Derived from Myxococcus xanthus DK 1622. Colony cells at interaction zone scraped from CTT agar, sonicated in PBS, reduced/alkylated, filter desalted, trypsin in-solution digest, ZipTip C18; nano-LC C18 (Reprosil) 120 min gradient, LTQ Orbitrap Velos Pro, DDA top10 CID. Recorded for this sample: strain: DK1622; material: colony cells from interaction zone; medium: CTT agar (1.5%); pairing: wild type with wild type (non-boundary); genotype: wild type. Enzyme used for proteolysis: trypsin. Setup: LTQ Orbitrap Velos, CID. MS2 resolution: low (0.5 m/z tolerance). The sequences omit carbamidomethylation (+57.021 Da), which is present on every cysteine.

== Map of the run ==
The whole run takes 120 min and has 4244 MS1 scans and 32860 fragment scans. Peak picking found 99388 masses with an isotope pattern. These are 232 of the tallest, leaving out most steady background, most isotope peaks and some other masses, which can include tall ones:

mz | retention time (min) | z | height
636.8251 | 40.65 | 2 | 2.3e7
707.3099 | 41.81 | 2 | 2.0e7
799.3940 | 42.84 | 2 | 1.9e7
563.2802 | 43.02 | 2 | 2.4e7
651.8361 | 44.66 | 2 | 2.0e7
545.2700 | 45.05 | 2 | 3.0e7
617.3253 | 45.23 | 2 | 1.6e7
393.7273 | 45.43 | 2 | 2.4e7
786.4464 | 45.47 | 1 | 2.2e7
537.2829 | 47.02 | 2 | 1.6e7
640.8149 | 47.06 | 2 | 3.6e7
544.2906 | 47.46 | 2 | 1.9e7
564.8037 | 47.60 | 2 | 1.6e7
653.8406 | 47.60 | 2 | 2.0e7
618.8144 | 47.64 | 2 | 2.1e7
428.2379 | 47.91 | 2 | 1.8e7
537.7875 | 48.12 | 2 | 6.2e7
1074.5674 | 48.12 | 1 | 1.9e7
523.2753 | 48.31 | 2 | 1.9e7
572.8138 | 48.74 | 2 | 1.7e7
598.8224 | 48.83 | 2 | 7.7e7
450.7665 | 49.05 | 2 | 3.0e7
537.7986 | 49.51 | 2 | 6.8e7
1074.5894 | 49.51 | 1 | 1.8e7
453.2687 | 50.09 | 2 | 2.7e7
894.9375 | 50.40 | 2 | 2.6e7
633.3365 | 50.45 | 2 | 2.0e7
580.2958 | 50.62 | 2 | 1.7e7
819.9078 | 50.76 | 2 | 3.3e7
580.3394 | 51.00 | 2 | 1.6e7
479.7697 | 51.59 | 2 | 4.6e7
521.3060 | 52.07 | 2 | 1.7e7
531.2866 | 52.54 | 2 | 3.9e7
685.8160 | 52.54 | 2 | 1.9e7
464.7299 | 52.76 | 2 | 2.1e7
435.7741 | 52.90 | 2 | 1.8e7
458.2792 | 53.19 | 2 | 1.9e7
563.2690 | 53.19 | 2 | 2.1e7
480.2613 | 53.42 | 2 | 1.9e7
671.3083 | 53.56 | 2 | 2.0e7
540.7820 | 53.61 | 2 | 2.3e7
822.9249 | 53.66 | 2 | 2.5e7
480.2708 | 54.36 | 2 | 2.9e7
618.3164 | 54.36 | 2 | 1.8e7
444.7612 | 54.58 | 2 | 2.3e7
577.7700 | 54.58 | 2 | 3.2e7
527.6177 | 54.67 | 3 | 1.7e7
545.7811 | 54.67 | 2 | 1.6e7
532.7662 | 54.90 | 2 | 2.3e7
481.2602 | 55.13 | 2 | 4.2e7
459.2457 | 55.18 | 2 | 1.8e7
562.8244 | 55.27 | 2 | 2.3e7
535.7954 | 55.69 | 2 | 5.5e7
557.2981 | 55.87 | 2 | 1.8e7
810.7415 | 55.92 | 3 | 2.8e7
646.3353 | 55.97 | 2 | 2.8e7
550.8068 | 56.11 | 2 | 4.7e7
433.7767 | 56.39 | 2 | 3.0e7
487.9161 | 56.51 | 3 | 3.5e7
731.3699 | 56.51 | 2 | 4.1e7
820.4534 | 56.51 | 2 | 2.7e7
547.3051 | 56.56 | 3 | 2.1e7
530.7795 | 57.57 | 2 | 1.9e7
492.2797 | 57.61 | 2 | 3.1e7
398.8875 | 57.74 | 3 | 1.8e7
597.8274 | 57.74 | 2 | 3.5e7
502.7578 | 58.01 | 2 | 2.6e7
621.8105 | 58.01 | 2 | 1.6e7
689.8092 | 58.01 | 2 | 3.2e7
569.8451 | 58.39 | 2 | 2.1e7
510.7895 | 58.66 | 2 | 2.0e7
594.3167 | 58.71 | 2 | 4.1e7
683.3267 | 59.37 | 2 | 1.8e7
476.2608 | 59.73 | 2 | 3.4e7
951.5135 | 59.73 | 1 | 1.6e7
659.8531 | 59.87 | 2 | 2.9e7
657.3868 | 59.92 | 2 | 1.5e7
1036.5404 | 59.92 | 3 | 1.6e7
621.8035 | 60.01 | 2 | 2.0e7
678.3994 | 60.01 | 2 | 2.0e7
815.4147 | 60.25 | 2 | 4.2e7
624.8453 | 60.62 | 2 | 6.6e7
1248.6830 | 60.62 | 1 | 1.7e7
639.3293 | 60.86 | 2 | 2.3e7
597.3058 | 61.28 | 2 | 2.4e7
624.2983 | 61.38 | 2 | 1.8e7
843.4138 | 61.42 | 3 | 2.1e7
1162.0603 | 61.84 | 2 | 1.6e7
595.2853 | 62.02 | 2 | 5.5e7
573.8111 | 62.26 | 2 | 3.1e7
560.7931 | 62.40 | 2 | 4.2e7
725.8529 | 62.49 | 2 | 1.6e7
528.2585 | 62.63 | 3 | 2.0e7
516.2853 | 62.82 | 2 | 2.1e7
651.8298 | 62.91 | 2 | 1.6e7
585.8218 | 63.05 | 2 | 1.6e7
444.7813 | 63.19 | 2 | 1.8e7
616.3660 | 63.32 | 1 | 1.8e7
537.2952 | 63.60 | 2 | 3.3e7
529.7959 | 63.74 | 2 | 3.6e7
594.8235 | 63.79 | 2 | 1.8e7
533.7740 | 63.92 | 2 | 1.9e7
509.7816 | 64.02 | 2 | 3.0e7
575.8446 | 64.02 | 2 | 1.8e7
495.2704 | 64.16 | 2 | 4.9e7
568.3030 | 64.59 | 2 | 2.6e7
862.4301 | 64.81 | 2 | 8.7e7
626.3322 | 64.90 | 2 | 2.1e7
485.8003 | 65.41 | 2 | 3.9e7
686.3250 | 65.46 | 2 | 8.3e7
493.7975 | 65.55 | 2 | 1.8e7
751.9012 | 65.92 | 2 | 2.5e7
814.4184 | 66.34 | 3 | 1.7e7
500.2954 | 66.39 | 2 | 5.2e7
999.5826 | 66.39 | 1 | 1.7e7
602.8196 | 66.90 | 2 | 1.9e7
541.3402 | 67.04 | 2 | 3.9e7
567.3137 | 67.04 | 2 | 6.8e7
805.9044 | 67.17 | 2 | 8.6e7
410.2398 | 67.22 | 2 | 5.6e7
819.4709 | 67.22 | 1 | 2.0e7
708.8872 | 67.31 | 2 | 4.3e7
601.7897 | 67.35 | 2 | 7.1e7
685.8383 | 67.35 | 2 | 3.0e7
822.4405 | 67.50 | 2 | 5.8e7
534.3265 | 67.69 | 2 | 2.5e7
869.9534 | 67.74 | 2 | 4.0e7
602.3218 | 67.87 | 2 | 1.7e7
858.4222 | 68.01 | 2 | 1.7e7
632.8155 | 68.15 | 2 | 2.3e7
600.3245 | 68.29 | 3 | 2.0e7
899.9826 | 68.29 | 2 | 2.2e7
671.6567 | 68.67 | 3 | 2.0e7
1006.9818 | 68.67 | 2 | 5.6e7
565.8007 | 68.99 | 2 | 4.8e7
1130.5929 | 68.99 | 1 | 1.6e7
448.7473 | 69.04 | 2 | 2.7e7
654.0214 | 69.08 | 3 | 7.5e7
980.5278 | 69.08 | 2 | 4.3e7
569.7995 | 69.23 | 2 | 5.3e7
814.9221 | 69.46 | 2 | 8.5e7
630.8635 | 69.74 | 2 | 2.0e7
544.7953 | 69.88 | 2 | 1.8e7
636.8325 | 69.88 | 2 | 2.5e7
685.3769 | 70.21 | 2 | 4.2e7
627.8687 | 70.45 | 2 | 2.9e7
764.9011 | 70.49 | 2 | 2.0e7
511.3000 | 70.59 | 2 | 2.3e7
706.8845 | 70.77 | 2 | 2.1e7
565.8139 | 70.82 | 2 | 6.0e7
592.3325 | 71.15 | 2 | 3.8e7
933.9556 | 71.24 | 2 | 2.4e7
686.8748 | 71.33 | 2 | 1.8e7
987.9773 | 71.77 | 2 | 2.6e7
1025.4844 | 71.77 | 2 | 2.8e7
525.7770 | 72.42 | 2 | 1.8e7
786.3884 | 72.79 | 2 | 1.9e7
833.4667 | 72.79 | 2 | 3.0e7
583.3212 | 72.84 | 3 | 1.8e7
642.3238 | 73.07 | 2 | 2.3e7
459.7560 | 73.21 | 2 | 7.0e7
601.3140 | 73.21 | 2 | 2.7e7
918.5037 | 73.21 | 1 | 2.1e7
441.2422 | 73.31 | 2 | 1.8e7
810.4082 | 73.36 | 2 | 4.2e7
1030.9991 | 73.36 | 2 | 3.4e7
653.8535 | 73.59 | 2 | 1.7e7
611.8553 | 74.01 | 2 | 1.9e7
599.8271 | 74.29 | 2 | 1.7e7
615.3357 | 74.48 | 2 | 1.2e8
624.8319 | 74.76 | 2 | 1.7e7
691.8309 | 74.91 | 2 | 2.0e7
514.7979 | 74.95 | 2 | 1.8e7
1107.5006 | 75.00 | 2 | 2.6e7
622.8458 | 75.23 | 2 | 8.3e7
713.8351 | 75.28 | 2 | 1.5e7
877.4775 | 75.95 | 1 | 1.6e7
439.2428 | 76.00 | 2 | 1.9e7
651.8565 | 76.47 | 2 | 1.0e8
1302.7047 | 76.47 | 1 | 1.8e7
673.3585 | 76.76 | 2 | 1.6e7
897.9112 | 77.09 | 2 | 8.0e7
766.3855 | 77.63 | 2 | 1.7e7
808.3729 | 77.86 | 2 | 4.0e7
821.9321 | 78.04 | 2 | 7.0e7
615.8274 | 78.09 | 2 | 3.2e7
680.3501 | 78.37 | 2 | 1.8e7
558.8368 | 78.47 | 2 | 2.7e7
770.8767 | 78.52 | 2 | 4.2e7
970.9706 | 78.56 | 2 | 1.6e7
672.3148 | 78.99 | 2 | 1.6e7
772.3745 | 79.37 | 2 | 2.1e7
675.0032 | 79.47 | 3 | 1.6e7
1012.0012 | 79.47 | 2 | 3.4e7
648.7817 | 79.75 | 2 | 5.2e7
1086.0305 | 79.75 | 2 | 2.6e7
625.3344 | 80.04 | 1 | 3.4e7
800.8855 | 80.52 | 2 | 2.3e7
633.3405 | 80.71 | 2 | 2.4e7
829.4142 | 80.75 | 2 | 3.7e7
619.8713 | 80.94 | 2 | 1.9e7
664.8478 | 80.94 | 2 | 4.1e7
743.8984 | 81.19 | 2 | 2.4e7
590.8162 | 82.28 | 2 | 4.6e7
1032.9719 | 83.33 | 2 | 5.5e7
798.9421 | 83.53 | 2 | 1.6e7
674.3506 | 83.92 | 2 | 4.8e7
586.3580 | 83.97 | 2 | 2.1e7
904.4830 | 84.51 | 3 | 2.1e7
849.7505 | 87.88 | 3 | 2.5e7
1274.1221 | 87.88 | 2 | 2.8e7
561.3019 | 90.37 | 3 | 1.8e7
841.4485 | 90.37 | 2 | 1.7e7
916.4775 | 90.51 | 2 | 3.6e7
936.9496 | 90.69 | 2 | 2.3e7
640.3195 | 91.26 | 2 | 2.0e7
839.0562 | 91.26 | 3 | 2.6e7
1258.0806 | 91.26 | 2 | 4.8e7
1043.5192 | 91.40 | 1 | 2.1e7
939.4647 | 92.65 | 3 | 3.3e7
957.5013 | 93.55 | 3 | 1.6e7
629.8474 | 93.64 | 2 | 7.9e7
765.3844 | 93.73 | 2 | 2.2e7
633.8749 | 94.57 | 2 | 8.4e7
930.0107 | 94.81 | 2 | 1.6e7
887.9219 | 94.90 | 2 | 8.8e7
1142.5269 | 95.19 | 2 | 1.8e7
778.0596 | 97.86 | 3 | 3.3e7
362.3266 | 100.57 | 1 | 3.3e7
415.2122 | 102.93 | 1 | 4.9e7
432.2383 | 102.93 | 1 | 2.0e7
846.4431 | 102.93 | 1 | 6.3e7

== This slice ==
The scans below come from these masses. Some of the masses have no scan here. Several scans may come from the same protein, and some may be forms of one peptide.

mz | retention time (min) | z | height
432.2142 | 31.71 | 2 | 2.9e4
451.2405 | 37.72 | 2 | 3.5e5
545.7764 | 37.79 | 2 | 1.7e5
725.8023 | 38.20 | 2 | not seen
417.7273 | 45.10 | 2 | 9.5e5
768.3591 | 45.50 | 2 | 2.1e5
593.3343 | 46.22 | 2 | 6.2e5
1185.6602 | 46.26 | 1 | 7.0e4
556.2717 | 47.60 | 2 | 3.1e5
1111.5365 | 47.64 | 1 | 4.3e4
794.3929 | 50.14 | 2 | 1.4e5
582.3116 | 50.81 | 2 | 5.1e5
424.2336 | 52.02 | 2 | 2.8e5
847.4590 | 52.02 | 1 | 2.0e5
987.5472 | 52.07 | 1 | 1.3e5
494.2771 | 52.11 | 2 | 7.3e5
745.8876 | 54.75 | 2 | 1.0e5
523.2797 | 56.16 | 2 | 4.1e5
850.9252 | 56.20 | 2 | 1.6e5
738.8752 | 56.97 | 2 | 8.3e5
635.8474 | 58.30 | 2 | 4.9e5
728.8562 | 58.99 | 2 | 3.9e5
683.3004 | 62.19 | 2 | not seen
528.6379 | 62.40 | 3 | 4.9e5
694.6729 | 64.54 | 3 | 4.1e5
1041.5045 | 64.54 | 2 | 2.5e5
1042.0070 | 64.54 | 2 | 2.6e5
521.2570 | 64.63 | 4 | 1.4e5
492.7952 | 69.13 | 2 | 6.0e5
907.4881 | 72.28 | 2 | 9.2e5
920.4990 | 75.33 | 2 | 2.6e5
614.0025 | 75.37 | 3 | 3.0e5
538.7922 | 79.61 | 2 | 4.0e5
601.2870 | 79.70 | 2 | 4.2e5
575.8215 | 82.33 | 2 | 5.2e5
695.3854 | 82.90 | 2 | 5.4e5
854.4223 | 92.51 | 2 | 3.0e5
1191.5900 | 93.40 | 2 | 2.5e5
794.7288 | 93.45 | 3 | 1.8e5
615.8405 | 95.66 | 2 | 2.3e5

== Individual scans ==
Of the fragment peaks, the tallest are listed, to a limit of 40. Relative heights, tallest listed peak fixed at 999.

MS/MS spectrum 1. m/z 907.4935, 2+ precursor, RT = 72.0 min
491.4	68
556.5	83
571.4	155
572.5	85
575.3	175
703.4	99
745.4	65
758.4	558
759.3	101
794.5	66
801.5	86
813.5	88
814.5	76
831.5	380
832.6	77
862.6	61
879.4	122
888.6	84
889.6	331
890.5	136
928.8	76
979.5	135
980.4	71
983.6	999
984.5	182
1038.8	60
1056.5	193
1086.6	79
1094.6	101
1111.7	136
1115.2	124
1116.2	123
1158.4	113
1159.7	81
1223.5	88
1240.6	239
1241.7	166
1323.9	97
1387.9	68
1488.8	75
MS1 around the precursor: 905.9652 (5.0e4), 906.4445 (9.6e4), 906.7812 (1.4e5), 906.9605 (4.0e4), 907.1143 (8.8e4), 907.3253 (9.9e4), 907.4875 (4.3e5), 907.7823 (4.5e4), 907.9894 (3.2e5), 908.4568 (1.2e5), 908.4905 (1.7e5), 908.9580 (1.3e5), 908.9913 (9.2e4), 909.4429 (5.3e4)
Peptide call: VIITFEQPQPGLSEAGK (99%)
Ion assignments: y5 at 491.4, y11 2+ or b5-H2O at 556.5, b6 at 703.4, y14 2+ at 745.4, y8 at 758.4, y8 M+1 at 759.3, y15 2+ at 801.5, b7-H2O at 813.5, b7 at 831.5, b7 M+1 at 832.6, y10 at 983.6, y10 M+1 at 984.5, b9-H2O at 1038.8, b9 at 1056.5, y11-NH3 at 1094.6, y11 at 1111.7, y12-NH3 at 1223.5, y12 at 1240.6, y12 M+1 at 1241.7, b12 at 1323.9, y13 at 1387.9, y14 at 1488.8

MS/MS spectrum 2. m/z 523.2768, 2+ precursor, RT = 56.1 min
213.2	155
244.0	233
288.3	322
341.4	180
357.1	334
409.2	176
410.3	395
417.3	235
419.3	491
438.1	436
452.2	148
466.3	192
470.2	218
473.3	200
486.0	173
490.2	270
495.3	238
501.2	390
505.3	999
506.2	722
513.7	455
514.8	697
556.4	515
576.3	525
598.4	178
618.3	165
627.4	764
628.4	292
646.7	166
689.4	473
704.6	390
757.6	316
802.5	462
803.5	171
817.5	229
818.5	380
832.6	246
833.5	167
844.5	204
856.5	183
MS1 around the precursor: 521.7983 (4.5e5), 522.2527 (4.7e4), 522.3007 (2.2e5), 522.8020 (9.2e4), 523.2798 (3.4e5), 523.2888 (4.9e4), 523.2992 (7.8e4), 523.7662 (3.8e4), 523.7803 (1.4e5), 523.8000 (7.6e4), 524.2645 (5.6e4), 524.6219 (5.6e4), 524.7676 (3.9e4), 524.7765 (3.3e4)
Peptide call: GADALQAMLR (70%); or GADLAQAMLR (5%)
Ion assignments, assuming the first: y2 at 288.3, b5-H2O at 410.3, y3 at 419.3, y4-NH3 at 473.3, y9-H2O 2+ at 486.0, y4 at 490.2, b6 at 556.4, y5 at 618.3, b7 at 627.4, b7 M+1 at 628.4, y7 at 802.5, y7 M+1 at 803.5

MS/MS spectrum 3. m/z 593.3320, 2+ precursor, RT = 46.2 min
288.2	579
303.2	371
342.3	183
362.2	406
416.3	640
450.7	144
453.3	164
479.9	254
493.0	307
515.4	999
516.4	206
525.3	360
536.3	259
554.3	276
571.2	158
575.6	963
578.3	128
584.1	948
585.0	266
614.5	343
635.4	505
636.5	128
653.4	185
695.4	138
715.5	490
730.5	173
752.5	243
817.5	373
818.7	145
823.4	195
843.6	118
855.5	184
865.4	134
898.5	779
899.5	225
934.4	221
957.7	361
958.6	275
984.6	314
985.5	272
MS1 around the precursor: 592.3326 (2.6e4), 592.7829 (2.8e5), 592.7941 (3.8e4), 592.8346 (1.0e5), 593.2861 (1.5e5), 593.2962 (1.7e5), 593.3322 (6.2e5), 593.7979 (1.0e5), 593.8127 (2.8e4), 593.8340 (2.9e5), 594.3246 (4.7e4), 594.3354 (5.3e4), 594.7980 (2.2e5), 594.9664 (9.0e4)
Peptide call: EVGGQTVVIQR (99%)
Ion assignments: y2 at 303.2, y3 at 416.3, b5-H2O at 453.3, y4 at 515.4, y4 M+1 at 516.4, b6-H2O at 554.3, precursor-H2O 2+ at 584.1, y5 at 614.5, b7-H2O at 653.4, y6 at 715.5, b8-H2O at 752.5, y7 at 843.6, b9-H2O at 865.4, y9 at 957.7, y9 M+1 at 958.6

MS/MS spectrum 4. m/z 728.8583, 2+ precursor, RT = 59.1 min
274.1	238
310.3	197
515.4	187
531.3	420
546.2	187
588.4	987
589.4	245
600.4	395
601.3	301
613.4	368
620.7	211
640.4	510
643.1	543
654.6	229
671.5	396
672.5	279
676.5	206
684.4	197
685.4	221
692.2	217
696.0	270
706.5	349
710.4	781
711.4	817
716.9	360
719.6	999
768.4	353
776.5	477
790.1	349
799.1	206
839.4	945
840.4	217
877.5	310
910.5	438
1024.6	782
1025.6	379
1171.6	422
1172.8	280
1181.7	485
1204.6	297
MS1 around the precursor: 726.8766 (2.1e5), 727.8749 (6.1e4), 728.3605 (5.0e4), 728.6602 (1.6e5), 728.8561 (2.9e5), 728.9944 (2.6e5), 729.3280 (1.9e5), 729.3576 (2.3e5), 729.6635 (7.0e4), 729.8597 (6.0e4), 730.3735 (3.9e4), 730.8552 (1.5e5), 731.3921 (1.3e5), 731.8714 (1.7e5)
Peptide call: TALFNAAQNTDYK (99%)
Ion assignments: y2 at 310.3, b6-H2O at 600.4, y5 at 640.4, y11 2+ at 643.1, precursor-H2O 2+ at 719.6, y6 at 768.4, y7 at 839.4, y7 M+1 at 840.4, y8 at 910.5, y9 at 1024.6, y9 M+1 at 1025.6, y10 at 1171.6, y10 M+1 at 1172.8

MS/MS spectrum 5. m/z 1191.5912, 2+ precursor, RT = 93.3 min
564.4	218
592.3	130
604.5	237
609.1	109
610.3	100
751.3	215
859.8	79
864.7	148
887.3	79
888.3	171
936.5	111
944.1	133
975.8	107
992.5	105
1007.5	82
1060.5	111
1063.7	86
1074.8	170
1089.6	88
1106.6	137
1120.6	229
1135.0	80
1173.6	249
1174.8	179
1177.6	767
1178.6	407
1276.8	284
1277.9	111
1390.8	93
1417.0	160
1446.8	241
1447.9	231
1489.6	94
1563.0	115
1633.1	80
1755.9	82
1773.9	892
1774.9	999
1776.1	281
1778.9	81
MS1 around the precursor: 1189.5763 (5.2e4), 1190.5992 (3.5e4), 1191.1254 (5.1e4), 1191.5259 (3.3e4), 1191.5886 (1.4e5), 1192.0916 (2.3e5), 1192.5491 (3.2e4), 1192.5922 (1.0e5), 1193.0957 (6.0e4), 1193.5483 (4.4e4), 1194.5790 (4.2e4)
Peptide call: YAFNLPDDGLVGQQLFAGEATR (99%)
Ion assignments: b5-NH3 at 592.3, y6 at 604.5, b5 at 609.1, y7 at 751.3, y8 at 864.7, y17 2+ at 887.3, b8 at 936.5, y18 2+ at 944.1, y9 at 992.5, y20 2+ at 1074.8, b10-NH3 at 1089.6, b10 at 1106.6, y10 at 1120.6, y11 at 1177.6, y11 M+1 at 1178.6, y12 at 1276.8, y12 M+1 at 1277.9, b13 at 1390.8, y14 at 1446.8, y14 M+1 at 1447.9, y17-H2O at 1755.9, y17 at 1773.9, y17 M+1 at 1774.9, b16 at 1778.9

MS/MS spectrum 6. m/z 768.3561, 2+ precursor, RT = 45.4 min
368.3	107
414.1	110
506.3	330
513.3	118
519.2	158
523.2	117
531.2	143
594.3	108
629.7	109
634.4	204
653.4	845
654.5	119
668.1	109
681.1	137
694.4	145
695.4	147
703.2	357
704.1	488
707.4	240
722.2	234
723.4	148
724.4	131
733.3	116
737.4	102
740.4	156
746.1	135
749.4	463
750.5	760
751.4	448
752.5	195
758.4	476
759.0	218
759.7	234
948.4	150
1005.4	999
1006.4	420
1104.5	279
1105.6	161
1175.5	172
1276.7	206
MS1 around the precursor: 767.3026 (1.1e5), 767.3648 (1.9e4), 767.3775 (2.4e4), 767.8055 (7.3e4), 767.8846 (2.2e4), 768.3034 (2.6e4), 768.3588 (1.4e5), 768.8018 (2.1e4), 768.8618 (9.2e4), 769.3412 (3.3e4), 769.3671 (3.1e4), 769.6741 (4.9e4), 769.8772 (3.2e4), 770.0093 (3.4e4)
Peptide call: MQTAVGSNIDETNR (99%)
Ion assignments: b4-H2O at 414.1, b5-H2O at 513.3, y4 at 519.2, b5 at 531.2, y5 at 634.4, y13 2+ at 703.2, precursor-H2O 2+ at 759.7, y8 at 948.4, y9 at 1005.4, y9 M+1 at 1006.4, y10 at 1104.5, y10 M+1 at 1105.6, y11 at 1175.5, y12 at 1276.7

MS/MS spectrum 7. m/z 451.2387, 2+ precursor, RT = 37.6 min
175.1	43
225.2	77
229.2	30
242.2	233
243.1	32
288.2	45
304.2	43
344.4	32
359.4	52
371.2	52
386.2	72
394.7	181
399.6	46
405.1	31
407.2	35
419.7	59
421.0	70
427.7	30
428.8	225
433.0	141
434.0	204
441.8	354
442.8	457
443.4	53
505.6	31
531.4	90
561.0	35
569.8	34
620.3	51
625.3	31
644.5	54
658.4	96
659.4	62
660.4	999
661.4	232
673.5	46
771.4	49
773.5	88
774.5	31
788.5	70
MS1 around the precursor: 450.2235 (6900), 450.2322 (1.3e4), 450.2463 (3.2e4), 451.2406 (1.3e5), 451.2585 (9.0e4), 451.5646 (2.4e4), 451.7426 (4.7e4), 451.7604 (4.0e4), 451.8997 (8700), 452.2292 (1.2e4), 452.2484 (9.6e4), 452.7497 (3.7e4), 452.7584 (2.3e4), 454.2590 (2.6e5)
Peptide call: no reliable match

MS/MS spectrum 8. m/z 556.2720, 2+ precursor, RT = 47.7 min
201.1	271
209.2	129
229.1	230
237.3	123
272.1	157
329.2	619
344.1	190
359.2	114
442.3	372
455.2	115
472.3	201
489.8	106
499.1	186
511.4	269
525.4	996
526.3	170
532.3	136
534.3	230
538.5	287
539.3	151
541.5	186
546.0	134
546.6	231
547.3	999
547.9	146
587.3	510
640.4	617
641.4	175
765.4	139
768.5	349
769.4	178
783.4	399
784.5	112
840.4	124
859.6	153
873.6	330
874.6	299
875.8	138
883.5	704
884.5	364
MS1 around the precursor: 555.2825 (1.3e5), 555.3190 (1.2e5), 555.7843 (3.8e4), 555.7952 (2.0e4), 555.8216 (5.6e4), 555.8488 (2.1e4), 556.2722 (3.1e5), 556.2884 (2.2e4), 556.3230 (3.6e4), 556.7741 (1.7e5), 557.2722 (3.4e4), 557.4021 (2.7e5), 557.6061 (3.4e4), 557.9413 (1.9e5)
Peptide call: DLDQDPVGPR (99%)
Ion assignments: a2 at 201.1, b2 at 229.1, y2 at 272.1, y3 at 329.2, b3 at 344.1, y8 2+ at 442.3, b4-NH3 at 455.2, b4 at 472.3, y9 2+ at 499.1, y5 at 525.4, y5 M+1 at 526.3, precursor-H2O 2+ at 547.3, b5 at 587.3, y6 at 640.4, y6 M+1 at 641.4, b7-H2O at 765.4, y7 at 768.5, y7 M+1 at 769.4, b7 at 783.4, b7 M+1 at 784.5, b8 at 840.4, y8 at 883.5, y8 M+1 at 884.5

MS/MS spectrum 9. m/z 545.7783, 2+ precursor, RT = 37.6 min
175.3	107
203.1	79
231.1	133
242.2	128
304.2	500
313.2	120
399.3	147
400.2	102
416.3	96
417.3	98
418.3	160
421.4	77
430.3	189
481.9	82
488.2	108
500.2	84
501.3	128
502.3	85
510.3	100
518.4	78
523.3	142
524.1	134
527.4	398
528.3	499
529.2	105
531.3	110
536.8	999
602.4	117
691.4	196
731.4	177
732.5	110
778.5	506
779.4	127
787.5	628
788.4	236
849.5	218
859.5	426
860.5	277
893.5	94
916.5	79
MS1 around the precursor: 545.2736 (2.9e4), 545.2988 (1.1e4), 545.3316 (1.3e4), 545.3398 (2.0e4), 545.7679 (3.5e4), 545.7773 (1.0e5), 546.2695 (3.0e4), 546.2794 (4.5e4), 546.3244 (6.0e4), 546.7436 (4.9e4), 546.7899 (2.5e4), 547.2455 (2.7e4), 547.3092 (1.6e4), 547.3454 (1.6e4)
Peptide call: AGLASSNDVTR (99%)
Ion assignments: y1 at 175.3, b3 at 242.2, b4 at 313.2, y9 2+ at 481.9, y10 2+ at 510.3, precursor-H2O 2+ at 536.8, y6 at 691.4, y7 at 778.5, y7 M+1 at 779.4, y8 at 849.5, b10 at 916.5

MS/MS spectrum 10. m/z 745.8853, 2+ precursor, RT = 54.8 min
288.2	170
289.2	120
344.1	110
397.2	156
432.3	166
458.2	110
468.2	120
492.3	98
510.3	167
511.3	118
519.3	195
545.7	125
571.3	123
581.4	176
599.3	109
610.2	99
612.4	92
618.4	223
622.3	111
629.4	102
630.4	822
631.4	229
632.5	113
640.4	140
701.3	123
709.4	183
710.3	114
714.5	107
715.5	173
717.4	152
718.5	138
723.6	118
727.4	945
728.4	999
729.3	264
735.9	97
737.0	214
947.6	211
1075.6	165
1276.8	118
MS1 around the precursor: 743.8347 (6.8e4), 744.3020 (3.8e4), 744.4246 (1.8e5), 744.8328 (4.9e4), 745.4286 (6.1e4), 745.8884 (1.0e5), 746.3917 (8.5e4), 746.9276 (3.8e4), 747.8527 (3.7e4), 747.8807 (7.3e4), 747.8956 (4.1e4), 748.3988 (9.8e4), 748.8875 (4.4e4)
Peptide call: LTNSGATEVVSGDLK (99%)
Ion assignments: y4 at 432.3, y5 at 519.3, y6 at 618.4, y7 at 717.4, precursor-H2O 2+ at 737.0, y9 at 947.6, y11 at 1075.6, y13 at 1276.8

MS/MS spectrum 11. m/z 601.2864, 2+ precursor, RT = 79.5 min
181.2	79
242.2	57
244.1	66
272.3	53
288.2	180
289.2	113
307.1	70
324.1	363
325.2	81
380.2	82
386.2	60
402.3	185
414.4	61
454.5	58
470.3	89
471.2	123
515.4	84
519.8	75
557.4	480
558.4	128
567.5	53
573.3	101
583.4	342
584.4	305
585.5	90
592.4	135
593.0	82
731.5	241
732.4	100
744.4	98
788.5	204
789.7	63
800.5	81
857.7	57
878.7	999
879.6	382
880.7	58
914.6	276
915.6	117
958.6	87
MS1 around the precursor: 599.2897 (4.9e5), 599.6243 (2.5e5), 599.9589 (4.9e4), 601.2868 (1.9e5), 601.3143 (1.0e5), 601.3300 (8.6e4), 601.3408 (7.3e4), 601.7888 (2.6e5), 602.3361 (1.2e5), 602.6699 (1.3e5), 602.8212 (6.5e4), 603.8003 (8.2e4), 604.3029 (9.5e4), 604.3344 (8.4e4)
Peptide call: YCFESLLNR (99%)
Ion assignments: y2-NH3 at 272.3, y2 at 289.2, b2-NH3 at 307.1, b2 at 324.1, y3 at 402.3, b3 at 471.2, y4 at 515.4, y8 2+ at 519.8, precursor-H2O 2+ at 592.4, y6 at 731.5, y6 M+1 at 732.4, b6 at 800.5, y7 at 878.7, y7 M+1 at 879.6

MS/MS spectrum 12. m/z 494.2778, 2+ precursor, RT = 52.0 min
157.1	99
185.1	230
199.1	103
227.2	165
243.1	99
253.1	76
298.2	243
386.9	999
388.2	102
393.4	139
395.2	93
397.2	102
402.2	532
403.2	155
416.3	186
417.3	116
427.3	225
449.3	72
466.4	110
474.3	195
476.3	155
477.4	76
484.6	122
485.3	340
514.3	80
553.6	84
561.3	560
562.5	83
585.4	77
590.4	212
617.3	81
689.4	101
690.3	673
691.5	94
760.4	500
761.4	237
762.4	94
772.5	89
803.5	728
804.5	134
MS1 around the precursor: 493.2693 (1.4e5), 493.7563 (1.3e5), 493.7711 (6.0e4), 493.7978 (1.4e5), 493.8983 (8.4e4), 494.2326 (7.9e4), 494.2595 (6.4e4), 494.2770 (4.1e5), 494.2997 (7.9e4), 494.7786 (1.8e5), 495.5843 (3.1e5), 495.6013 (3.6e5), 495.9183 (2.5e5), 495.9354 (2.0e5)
Peptide call: ALLESAEVR (99%)
Ion assignments: y1-H2O or a2 at 157.1, b2 at 185.1, b3 at 298.2, y7 2+ at 402.2, b4 at 427.3, y4 at 474.3, precursor-H2O 2+ at 485.3, b5 at 514.3, y5 at 561.3, b6 at 585.4, y6 at 690.3, y6 M+1 at 691.5, y7 at 803.5, y7 M+1 at 804.5

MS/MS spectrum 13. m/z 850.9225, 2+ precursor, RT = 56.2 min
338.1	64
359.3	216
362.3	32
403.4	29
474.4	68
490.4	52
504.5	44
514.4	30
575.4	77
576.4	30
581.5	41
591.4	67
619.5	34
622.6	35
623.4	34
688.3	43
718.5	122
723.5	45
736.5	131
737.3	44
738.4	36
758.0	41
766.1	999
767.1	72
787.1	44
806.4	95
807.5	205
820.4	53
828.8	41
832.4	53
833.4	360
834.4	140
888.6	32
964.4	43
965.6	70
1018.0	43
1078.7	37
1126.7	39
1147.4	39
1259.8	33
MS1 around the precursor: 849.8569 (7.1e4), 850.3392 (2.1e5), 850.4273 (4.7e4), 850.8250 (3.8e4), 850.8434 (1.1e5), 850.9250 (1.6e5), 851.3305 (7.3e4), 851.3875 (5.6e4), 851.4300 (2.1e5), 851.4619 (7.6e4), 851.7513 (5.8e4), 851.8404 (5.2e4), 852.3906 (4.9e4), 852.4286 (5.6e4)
Peptide call: VAPSSNQEEALATVER (85%)
Ion assignments: y3 at 403.4, y4 at 504.5, y5 at 575.4, y5 M+1 at 576.4, y6 at 688.3, y14 2+ at 766.1, y8 at 888.6, b11 at 1126.7, y11 at 1259.8

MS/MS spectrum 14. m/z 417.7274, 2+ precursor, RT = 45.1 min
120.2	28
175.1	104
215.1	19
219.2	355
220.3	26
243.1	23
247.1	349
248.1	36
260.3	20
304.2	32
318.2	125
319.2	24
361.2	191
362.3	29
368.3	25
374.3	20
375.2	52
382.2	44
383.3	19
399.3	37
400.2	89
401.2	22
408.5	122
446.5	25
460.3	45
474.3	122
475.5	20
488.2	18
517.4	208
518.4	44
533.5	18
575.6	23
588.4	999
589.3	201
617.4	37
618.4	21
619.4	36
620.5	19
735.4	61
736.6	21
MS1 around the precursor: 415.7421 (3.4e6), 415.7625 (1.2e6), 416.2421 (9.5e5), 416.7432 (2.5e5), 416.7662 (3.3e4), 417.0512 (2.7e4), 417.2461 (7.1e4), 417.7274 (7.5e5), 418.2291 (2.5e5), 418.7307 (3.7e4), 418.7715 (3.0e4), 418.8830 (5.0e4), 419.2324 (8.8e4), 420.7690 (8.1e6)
Peptide call: MKTLGER (75%)
Ion assignments: y1 at 175.1, b2-NH3 at 243.1, b2 at 260.3, y2 at 304.2, y3 or b3 at 361.2, precursor-H2O 2+ at 408.5, y4 or b4 at 474.3

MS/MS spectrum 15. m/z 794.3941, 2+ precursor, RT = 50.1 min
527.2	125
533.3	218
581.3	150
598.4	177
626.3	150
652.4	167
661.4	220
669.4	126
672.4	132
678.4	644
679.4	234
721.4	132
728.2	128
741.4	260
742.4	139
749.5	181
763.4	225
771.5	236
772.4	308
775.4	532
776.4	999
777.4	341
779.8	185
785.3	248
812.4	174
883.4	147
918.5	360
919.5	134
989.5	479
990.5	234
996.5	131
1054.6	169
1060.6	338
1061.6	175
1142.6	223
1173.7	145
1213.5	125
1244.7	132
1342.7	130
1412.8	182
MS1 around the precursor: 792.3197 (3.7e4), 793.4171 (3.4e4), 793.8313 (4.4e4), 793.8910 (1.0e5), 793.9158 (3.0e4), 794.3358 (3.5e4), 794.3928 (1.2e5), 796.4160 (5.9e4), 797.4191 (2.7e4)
Peptide call: NEVALAAEQQSEAAR at M+1 (99%)
Ion assignments: b5 at 527.2, y5 at 533.3, b6-NH3 at 581.3, b6 at 598.4, b7-NH3 at 652.4, y6 at 661.4, b7 at 669.4, y13 2+ at 672.4, y7-H2O at 771.5, y7-NH3 at 772.4, y8 at 918.5, y8 M+1 at 919.5, y9 at 989.5, y9 M+1 at 990.5, b10 at 1054.6, y10 at 1060.6, y10 M+1 at 1061.6, y11 at 1173.7, y12 at 1244.7, b14 at 1412.8

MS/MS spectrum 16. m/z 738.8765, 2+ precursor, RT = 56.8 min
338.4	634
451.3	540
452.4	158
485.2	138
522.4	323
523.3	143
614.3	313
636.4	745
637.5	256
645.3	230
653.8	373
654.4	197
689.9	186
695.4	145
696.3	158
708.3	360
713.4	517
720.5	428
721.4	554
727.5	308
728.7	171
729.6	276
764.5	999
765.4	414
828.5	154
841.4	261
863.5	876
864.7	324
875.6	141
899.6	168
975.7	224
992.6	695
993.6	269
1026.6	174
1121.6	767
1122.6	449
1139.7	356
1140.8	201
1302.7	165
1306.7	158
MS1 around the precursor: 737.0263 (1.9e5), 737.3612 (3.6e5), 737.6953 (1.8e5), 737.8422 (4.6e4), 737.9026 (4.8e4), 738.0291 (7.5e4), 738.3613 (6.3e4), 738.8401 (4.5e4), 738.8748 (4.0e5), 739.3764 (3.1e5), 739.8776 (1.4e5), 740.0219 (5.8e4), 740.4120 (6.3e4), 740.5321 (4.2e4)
Peptide call: VAGQEEVQNAIYR (99%)
Ion assignments: y3 at 451.3, y3 M+1 at 452.4, b5 at 485.2, y4 at 522.4, y4 M+1 at 523.3, b6 at 614.3, y5 at 636.4, y5 M+1 at 637.5, y11 2+ at 653.8, b7-H2O at 695.4, b7-NH3 at 696.3, b7 at 713.4, y6 at 764.5, y6 M+1 at 765.4, b8 at 841.4, y7 at 863.5, y7 M+1 at 864.7, y8 at 992.6, y8 M+1 at 993.6, b10 at 1026.6, y9 at 1121.6, y9 M+1 at 1122.6, b11 at 1139.7, b11 M+1 at 1140.8, b12 at 1302.7, y11 at 1306.7

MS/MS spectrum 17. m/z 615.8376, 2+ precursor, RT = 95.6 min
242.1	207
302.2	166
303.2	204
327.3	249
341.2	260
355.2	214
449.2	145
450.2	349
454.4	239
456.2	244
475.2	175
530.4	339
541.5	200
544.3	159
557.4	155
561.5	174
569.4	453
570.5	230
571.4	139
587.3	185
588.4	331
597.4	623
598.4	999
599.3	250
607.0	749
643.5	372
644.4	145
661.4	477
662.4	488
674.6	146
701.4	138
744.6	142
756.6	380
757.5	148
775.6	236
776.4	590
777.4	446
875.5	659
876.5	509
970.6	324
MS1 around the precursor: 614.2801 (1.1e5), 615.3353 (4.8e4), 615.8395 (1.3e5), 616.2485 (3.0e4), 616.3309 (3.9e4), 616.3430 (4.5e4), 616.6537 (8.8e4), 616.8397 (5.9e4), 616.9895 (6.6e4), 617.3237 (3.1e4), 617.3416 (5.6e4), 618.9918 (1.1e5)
Peptide call: MEDVLIEILR (90%)
Ion assignments: b4 at 475.2, y4 at 530.4, b5 at 588.4, precursor-H2O 2+ at 607.0, y5 at 643.5, y5 M+1 at 644.4, b6 at 701.4, y6 at 756.6, y6 M+1 at 757.5, y8 at 970.6

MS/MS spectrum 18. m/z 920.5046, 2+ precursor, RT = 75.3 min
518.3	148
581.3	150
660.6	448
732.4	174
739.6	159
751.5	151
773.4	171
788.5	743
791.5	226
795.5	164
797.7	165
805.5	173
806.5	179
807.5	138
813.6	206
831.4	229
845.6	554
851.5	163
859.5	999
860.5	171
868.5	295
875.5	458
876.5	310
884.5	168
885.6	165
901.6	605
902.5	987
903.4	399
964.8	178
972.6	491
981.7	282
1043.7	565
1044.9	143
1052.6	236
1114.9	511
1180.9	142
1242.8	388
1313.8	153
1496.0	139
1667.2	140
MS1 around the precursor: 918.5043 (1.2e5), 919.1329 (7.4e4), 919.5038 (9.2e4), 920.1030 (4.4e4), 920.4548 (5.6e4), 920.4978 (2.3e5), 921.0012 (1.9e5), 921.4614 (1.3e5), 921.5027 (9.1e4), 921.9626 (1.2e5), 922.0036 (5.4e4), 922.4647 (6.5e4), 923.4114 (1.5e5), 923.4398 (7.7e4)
Peptide call: VALENAQAALAQSDLAVR (99%)
Ion assignments: b6-NH3 at 581.3, y6 at 660.6, y7 at 788.5, b8 at 797.7, b9-NH3 at 851.5, y8 at 859.5, y8 M+1 at 860.5, b9 at 868.5, y9 at 972.6, b10 at 981.7, y10 at 1043.7, y10 M+1 at 1044.9, b11 at 1052.6, y11 at 1114.9, y12 at 1242.8, y13 at 1313.8, b15 at 1496.0

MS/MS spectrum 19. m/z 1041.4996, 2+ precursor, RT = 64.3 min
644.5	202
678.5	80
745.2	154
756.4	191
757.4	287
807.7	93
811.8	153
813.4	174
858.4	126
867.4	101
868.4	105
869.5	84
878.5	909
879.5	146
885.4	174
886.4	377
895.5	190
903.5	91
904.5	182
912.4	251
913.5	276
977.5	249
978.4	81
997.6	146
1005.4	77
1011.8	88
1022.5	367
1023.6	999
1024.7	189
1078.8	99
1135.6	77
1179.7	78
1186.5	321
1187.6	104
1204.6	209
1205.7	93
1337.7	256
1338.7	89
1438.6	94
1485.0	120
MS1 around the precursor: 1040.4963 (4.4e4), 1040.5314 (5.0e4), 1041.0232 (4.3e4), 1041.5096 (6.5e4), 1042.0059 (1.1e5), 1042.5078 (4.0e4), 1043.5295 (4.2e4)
Peptide call: DVMDHFGTTTVPHPTGTIR (90%)
Ion assignments: y6 at 644.5, b6 at 745.2, y15 2+ at 811.8, y8 at 878.5, y8 M+1 at 879.5, b8-H2O at 885.4, b8 at 903.5, y9 at 977.5, y9 M+1 at 978.4, y10 at 1078.8, y11 at 1179.7, b11-H2O at 1186.5, b11-H2O M+1 at 1187.6, b11 at 1204.6, b11 M+1 at 1205.7, y13 at 1337.7, y13 M+1 at 1338.7, b13 at 1438.6, y14 at 1485.0

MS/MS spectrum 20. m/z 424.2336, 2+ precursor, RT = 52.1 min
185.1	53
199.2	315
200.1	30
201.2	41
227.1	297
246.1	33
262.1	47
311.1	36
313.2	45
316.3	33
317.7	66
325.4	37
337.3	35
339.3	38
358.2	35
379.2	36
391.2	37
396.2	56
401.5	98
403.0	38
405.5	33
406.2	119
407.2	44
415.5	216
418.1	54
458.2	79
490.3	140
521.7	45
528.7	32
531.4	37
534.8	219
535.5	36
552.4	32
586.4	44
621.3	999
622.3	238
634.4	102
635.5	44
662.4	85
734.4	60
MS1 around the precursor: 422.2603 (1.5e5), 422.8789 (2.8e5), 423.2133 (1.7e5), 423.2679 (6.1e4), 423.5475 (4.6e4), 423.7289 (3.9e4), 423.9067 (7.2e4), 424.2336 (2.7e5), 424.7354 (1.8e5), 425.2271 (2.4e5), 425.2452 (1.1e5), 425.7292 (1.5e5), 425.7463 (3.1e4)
Peptide call: LLMVEDK (99%)
Ion assignments: a2 at 199.2, b2 at 227.1, y2 at 262.1, y5 2+ at 311.1, b3 at 358.2, y3 at 391.2, precursor-H2O 2+ at 415.5, y4 at 490.3, b5 at 586.4, y5 at 621.3, y5 M+1 at 622.3, y6 at 734.4

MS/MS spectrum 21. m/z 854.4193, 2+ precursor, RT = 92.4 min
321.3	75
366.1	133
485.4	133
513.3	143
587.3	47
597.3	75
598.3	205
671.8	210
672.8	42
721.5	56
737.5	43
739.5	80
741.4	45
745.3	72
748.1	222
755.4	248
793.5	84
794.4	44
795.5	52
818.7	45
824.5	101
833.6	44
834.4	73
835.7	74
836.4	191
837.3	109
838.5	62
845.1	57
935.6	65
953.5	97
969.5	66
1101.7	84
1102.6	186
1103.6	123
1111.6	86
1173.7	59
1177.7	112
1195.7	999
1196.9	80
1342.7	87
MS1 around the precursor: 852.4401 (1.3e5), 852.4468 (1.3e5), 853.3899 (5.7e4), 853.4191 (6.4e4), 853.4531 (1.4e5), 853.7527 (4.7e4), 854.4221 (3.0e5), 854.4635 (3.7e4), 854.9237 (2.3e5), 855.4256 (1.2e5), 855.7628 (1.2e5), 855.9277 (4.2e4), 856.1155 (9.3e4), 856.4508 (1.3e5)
Peptide call: AFFFPELTGTGTYTR (99%)
Ion assignments: b3 at 366.1, y9 2+ or a4 at 485.4, b4 at 513.3, y5 at 597.3, y11 2+ at 598.3, y12 2+ at 671.8, b6-H2O at 721.5, y7-H2O at 737.5, b6 at 739.5, y13 2+ at 745.3, y7 at 755.4, a7 at 824.5, b7-H2O at 834.4, b8-H2O at 935.6, b8 at 953.5, y9 at 969.5, b10 at 1111.6, y11-H2O at 1177.7, y11 at 1195.7, y12 at 1342.7

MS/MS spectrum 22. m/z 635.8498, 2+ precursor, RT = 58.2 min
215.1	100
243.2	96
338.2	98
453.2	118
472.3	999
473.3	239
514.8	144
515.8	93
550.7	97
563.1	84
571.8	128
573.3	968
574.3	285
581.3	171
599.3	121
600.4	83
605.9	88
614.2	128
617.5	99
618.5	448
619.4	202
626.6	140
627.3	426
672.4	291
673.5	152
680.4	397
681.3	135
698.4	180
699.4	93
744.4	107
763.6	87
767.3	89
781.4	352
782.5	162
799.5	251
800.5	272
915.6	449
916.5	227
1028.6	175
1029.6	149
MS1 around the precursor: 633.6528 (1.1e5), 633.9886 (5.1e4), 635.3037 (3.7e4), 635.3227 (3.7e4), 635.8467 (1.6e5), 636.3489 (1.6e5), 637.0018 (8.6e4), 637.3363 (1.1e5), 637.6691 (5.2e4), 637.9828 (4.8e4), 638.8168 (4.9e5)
Peptide call: ELIDQVTPVEK (99%)
Ion assignments: b2 at 243.2, b3-H2O at 338.2, b4-H2O at 453.2, y4 at 472.3, y4 M+1 at 473.3, y9 2+ at 514.8, y5 at 573.3, y5 M+1 at 574.3, b5-H2O at 581.3, b5 at 599.3, precursor-H2O 2+ at 627.3, y6 at 672.4, y6 M+1 at 673.5, b6-H2O at 680.4, b6-H2O M+1 at 681.3, b6 at 698.4, b6 M+1 at 699.4, b7-H2O at 781.4, b7 at 799.5, y7 at 800.5, y8 at 915.6, y8 M+1 at 916.5, y9 at 1028.6

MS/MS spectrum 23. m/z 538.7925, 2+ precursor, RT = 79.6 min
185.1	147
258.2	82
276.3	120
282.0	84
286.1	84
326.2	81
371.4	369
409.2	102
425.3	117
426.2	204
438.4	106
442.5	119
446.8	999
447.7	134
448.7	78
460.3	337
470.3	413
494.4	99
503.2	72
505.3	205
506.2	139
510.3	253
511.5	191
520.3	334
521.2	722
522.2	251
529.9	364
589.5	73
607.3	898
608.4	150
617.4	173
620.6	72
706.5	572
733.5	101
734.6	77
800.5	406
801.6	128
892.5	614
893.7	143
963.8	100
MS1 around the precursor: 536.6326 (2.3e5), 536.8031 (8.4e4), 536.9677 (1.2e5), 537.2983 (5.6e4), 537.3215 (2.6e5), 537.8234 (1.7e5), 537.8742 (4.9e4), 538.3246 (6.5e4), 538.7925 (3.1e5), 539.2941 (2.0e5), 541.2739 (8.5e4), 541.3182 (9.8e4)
Peptide call: LAWVFPSEK (99%)
Ion assignments: b2 at 185.1, y2-H2O at 258.2, y2 at 276.3, b3 at 371.4, y7 2+ at 446.8, y4 at 460.3, b4 at 470.3, precursor-H2O 2+ at 529.9, y5 at 607.3, y5 M+1 at 608.4, b5 at 617.4, y6 at 706.5, y7 at 892.5, y7 M+1 at 893.7

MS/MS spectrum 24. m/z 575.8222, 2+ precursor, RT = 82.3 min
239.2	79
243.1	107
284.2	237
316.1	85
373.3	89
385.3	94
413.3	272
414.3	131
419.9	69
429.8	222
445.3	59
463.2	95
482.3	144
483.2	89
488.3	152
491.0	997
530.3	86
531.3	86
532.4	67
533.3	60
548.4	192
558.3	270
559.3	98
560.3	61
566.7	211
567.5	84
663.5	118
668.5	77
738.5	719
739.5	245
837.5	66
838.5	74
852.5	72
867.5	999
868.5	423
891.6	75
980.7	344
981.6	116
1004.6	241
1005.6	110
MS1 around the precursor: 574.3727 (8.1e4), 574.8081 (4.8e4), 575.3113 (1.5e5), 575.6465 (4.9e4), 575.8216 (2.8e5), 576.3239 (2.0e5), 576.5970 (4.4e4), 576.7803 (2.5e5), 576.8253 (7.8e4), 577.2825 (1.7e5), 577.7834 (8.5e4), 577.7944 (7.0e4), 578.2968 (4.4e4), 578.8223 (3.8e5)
Peptide call: GLIEYSDLLK (99%)
Ion assignments: b3 at 284.2, y3 at 373.3, a4 at 385.3, b4 at 413.3, y4 at 488.3, y8 2+ at 491.0, a5 at 548.4, b5-H2O at 558.3, b5-H2O M+1 at 559.3, precursor-H2O 2+ at 566.7, y6 at 738.5, y6 M+1 at 739.5, y7 at 867.5, y7 M+1 at 868.5, b8 at 891.6, y8 at 980.7, y8 M+1 at 981.6, b9 at 1004.6, b9 M+1 at 1005.6

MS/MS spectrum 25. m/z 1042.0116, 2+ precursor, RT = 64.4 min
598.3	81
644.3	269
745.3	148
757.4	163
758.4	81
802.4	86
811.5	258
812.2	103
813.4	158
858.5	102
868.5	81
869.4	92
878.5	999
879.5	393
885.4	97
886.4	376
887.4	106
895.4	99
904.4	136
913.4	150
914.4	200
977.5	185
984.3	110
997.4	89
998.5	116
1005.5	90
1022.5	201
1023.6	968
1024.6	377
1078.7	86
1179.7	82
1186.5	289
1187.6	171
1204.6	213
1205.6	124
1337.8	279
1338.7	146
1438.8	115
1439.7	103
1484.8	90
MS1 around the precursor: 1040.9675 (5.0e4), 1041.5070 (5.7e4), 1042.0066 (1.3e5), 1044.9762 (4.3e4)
Peptide call: DVMDHFGTTTVPHPTGTIR at M+1 (99%)
Ion assignments: b5 at 598.3, y6 at 644.3, b6 at 745.3, b7 or y15-H2O 2+ at 802.4, y15 2+ at 811.5, y8 at 878.5, y8 M+1 at 879.5, b8-H2O at 885.4, y9 at 977.5, y10 at 1078.7, y11 at 1179.7, b11-H2O at 1186.5, b11-H2O M+1 at 1187.6, b11 at 1204.6, b11 M+1 at 1205.6, y13 at 1337.8, y13 M+1 at 1338.7, y14 at 1484.8

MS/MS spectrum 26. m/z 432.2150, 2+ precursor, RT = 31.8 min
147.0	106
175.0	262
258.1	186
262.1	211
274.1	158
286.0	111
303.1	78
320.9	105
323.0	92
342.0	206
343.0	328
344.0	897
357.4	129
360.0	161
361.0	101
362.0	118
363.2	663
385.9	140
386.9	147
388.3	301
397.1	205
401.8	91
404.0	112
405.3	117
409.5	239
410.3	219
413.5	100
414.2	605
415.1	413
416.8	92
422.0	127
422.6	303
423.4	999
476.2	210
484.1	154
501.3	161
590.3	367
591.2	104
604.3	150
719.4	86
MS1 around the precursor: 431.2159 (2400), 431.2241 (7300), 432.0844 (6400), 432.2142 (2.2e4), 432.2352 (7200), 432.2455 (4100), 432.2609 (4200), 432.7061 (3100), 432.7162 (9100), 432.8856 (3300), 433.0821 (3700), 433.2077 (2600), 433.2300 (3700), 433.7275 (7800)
Peptide call: SGENLTSR (99%)
Ion assignments: y1 at 175.0, y2 at 262.1, b3 at 274.1, y3 at 363.2, precursor-H2O 2+ at 423.4, y4 at 476.2, b5-NH3 at 484.1, b5 at 501.3, y5 at 590.3, y5 M+1 at 591.2, y6 at 719.4

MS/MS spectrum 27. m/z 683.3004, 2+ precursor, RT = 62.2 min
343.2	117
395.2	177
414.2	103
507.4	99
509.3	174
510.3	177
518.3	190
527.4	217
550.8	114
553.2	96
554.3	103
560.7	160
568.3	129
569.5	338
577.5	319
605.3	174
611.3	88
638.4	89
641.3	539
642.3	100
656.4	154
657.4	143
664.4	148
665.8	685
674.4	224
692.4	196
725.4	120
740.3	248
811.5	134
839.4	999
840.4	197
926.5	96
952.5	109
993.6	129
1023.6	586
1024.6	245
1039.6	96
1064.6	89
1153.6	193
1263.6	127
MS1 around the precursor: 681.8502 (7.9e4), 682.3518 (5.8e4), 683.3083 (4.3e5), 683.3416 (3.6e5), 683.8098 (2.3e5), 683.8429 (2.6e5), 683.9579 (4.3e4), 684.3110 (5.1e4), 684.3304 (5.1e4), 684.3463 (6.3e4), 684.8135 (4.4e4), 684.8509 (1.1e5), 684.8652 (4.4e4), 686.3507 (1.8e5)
Peptide call: LDNPDAVMDYGR (90%)
Ion assignments: b3 at 343.2, y3 at 395.2, y4 at 510.3, a5 at 527.4, y10 2+ at 569.5, y5 at 641.3, y5 M+1 at 642.3, precursor-H2O 2+ at 674.4, b7 at 725.4, y6 at 740.3, y7 at 811.5, b8-NH3 at 839.4, b8-NH3 M+1 at 840.4, y8 at 926.5, y9 at 1023.6, y9 M+1 at 1024.6

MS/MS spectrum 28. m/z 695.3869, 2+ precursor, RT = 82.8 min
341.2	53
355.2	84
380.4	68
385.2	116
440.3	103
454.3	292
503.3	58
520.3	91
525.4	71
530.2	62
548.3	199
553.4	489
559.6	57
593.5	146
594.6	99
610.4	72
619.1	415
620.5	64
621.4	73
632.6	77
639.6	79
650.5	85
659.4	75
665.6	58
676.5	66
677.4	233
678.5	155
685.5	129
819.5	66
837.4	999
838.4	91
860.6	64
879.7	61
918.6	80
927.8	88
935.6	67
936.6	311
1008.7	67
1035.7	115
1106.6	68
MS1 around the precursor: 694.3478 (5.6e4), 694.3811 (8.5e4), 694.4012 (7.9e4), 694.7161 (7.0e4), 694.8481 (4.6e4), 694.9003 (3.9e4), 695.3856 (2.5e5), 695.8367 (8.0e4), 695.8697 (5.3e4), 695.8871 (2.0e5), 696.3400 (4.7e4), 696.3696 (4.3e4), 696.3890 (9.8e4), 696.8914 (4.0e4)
Peptide call: AVIAVVPGWAVGGGH (99%)
Ion assignments: b4 at 355.2, b5 at 454.3, a6 at 525.4, b6 at 553.4, y13 2+ at 610.4, b7-H2O at 632.6, b7 at 650.5, y9-H2O at 819.5, y9 at 837.4, y9 M+1 at 838.4, y10 at 936.6, y11 or a11 at 1035.7, y12 at 1106.6

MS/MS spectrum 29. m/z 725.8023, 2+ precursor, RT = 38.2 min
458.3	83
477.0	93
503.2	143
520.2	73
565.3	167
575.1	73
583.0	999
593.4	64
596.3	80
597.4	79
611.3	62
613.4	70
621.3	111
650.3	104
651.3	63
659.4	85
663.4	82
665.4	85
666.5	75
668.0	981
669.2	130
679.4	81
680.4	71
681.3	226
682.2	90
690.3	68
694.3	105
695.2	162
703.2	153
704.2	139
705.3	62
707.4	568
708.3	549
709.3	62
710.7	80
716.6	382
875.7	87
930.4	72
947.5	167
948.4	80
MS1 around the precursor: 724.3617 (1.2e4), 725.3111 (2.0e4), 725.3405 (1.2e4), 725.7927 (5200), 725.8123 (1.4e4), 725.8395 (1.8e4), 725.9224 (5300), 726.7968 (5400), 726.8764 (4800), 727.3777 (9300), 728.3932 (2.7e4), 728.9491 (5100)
Peptide call: no reliable match

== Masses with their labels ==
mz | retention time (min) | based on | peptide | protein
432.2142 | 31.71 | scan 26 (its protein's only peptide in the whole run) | SGENLTSR | Uncharacterized protein (Q1D501) (rests on one peptide)
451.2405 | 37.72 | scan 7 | unassigned | -
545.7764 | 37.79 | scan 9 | AGLASSNDVTR | Efflux transporter, outer membrane efflux protein (Q1D5I8)
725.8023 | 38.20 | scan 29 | unassigned | -
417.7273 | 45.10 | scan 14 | MKTLGER (uncertain) | Branched-chain amino acid ABC transporter, ATP-binding protein (Q1CXU5), if the peptide is right
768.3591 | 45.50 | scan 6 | MQTAVGSNIDETNR | Efflux transporter, AcrB/AcrD/AcrF family, inner membrane component (Q1D5J0)
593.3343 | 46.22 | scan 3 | EVGGQTVVIQR | Efflux transporter, outer membrane efflux protein (Q1D5I8)
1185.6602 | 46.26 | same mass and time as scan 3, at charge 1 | EVGGQTVVIQR | Efflux transporter, outer membrane efflux protein (Q1D5I8)
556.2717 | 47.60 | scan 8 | DLDQDPVGPR | ABC transporter, ATP-binding protein (Q1DEV0)
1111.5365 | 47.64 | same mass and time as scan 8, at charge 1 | DLDQDPVGPR | ABC transporter, ATP-binding protein (Q1DEV0)
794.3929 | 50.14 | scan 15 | NEVALAAEQQSEAAR at M+1 | Efflux transporter, outer membrane efflux protein (Q1D5I8)
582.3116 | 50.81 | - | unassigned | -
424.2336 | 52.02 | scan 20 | LLMVEDK | ABC transporter, ATP-binding protein (Q1DEV0)
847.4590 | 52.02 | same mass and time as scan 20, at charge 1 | LLMVEDK | ABC transporter, ATP-binding protein (Q1DEV0)
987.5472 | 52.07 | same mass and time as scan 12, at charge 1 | ALLESAEVR | Branched-chain amino acid ABC transporter, ATP-binding protein (Q1CXU5)
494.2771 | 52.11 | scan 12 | ALLESAEVR | Branched-chain amino acid ABC transporter, ATP-binding protein (Q1CXU5)
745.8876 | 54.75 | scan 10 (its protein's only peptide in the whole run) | LTNSGATEVVSGDLK | Uncharacterized protein (Q1DBU5) (rests on one peptide)
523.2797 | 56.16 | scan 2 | GADALQAMLR (uncertain) | a variant or close relative of Efflux transporter, AcrB/AcrD/AcrF family, inner membrane component (Q1D5J0), if the peptide is right
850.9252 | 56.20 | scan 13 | VAPSSNQEEALATVER | Efflux transporter, AcrB/AcrD/AcrF family, inner membrane component (Q1D5J0)
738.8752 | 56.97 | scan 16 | VAGQEEVQNAIYR | PrkA AAA domain-containing protein (Q1D548)
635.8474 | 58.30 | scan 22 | ELIDQVTPVEK | PrkA AAA domain-containing protein (Q1D548)
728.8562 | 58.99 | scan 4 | TALFNAAQNTDYK | PrkA AAA domain-containing protein (Q1D548)
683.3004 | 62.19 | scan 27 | LDNPDAVMDYGR | PrkA AAA domain-containing protein (Q1D548)
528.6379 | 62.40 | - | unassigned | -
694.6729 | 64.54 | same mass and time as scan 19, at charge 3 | DVMDHFGTTTVPHPTGTIR | PrkA AAA domain-containing protein (Q1D548)
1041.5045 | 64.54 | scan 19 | DVMDHFGTTTVPHPTGTIR | PrkA AAA domain-containing protein (Q1D548)
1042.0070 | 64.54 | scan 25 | DVMDHFGTTTVPHPTGTIR at M+1 | PrkA AAA domain-containing protein (Q1D548)
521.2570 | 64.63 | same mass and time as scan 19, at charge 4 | DVMDHFGTTTVPHPTGTIR | PrkA AAA domain-containing protein (Q1D548)
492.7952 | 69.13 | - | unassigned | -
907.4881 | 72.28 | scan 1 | VIITFEQPQPGLSEAGK | ABC transporter, ATP-binding protein (Q1DEV0)
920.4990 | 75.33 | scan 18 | VALENAQAALAQSDLAVR | Efflux transporter, outer membrane efflux protein (Q1D5I8)
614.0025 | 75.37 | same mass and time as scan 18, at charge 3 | VALENAQAALAQSDLAVR | Efflux transporter, outer membrane efflux protein (Q1D5I8)
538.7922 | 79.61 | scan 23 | LAWVFPSEK | PrkA AAA domain-containing protein (Q1D548)
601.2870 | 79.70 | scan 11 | YCFESLLNR | FHA domain/TonB domain protein (Q1D2U8)
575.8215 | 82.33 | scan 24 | GLIEYSDLLK | PrkA AAA domain-containing protein (Q1D548)
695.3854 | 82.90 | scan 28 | AVIAVVPGWAVGGGH | menB
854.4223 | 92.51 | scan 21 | AFFFPELTGTGTYTR | Efflux transporter, outer membrane efflux protein (Q1D5I8)
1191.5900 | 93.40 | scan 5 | YAFNLPDDGLVGQQLFAGEATR | menB
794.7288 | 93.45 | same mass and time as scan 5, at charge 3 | YAFNLPDDGLVGQQLFAGEATR | menB
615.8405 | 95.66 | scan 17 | MEDVLIEILR | ABC transporter, ATP-binding protein (Q1DEV0)

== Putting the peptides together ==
- Scans 1, 8, 17 and 20: 4 peptides of ABC transporter, ATP-binding protein (MXAN_0554, Q1DEV0). These scans cover residues 68-77, 212-218, 230-246 and 294-303 of its 310 residues.
- Scans 3, 9, 15, 18 and 21: 5 peptides of Efflux transporter, outer membrane efflux protein (MXAN_3905, Q1D5I8). These scans cover residues 74-88, 96-110, 118-128, 213-223 and 388-405 of its 469 residues.
- Scans 4, 16, 19, 22, 23, 24, 25 and 27: 7 peptides of PrkA AAA domain-containing protein (MXAN_4046, Q1D548). These scans cover residues 51-69, 85-97, 147-155, 327-336, 454-464, 515-527 and 659-670 of its 748 residues.
- Scans 5 and 28: 2 peptides of 1,4-dihydroxy-2-naphthoyl-CoA synthase (menB, Q1D7L6). These scans cover residues 132-146 and 246-267 of its 297 residues.
- Scans 6 and 13: 2 peptides of Efflux transporter, AcrB/AcrD/AcrF family, inner membrane component (MXAN_3903, Q1D5J0). These scans cover residues 562-575 and 807-822 of its 1041 residues. Scan 2 may belong here too.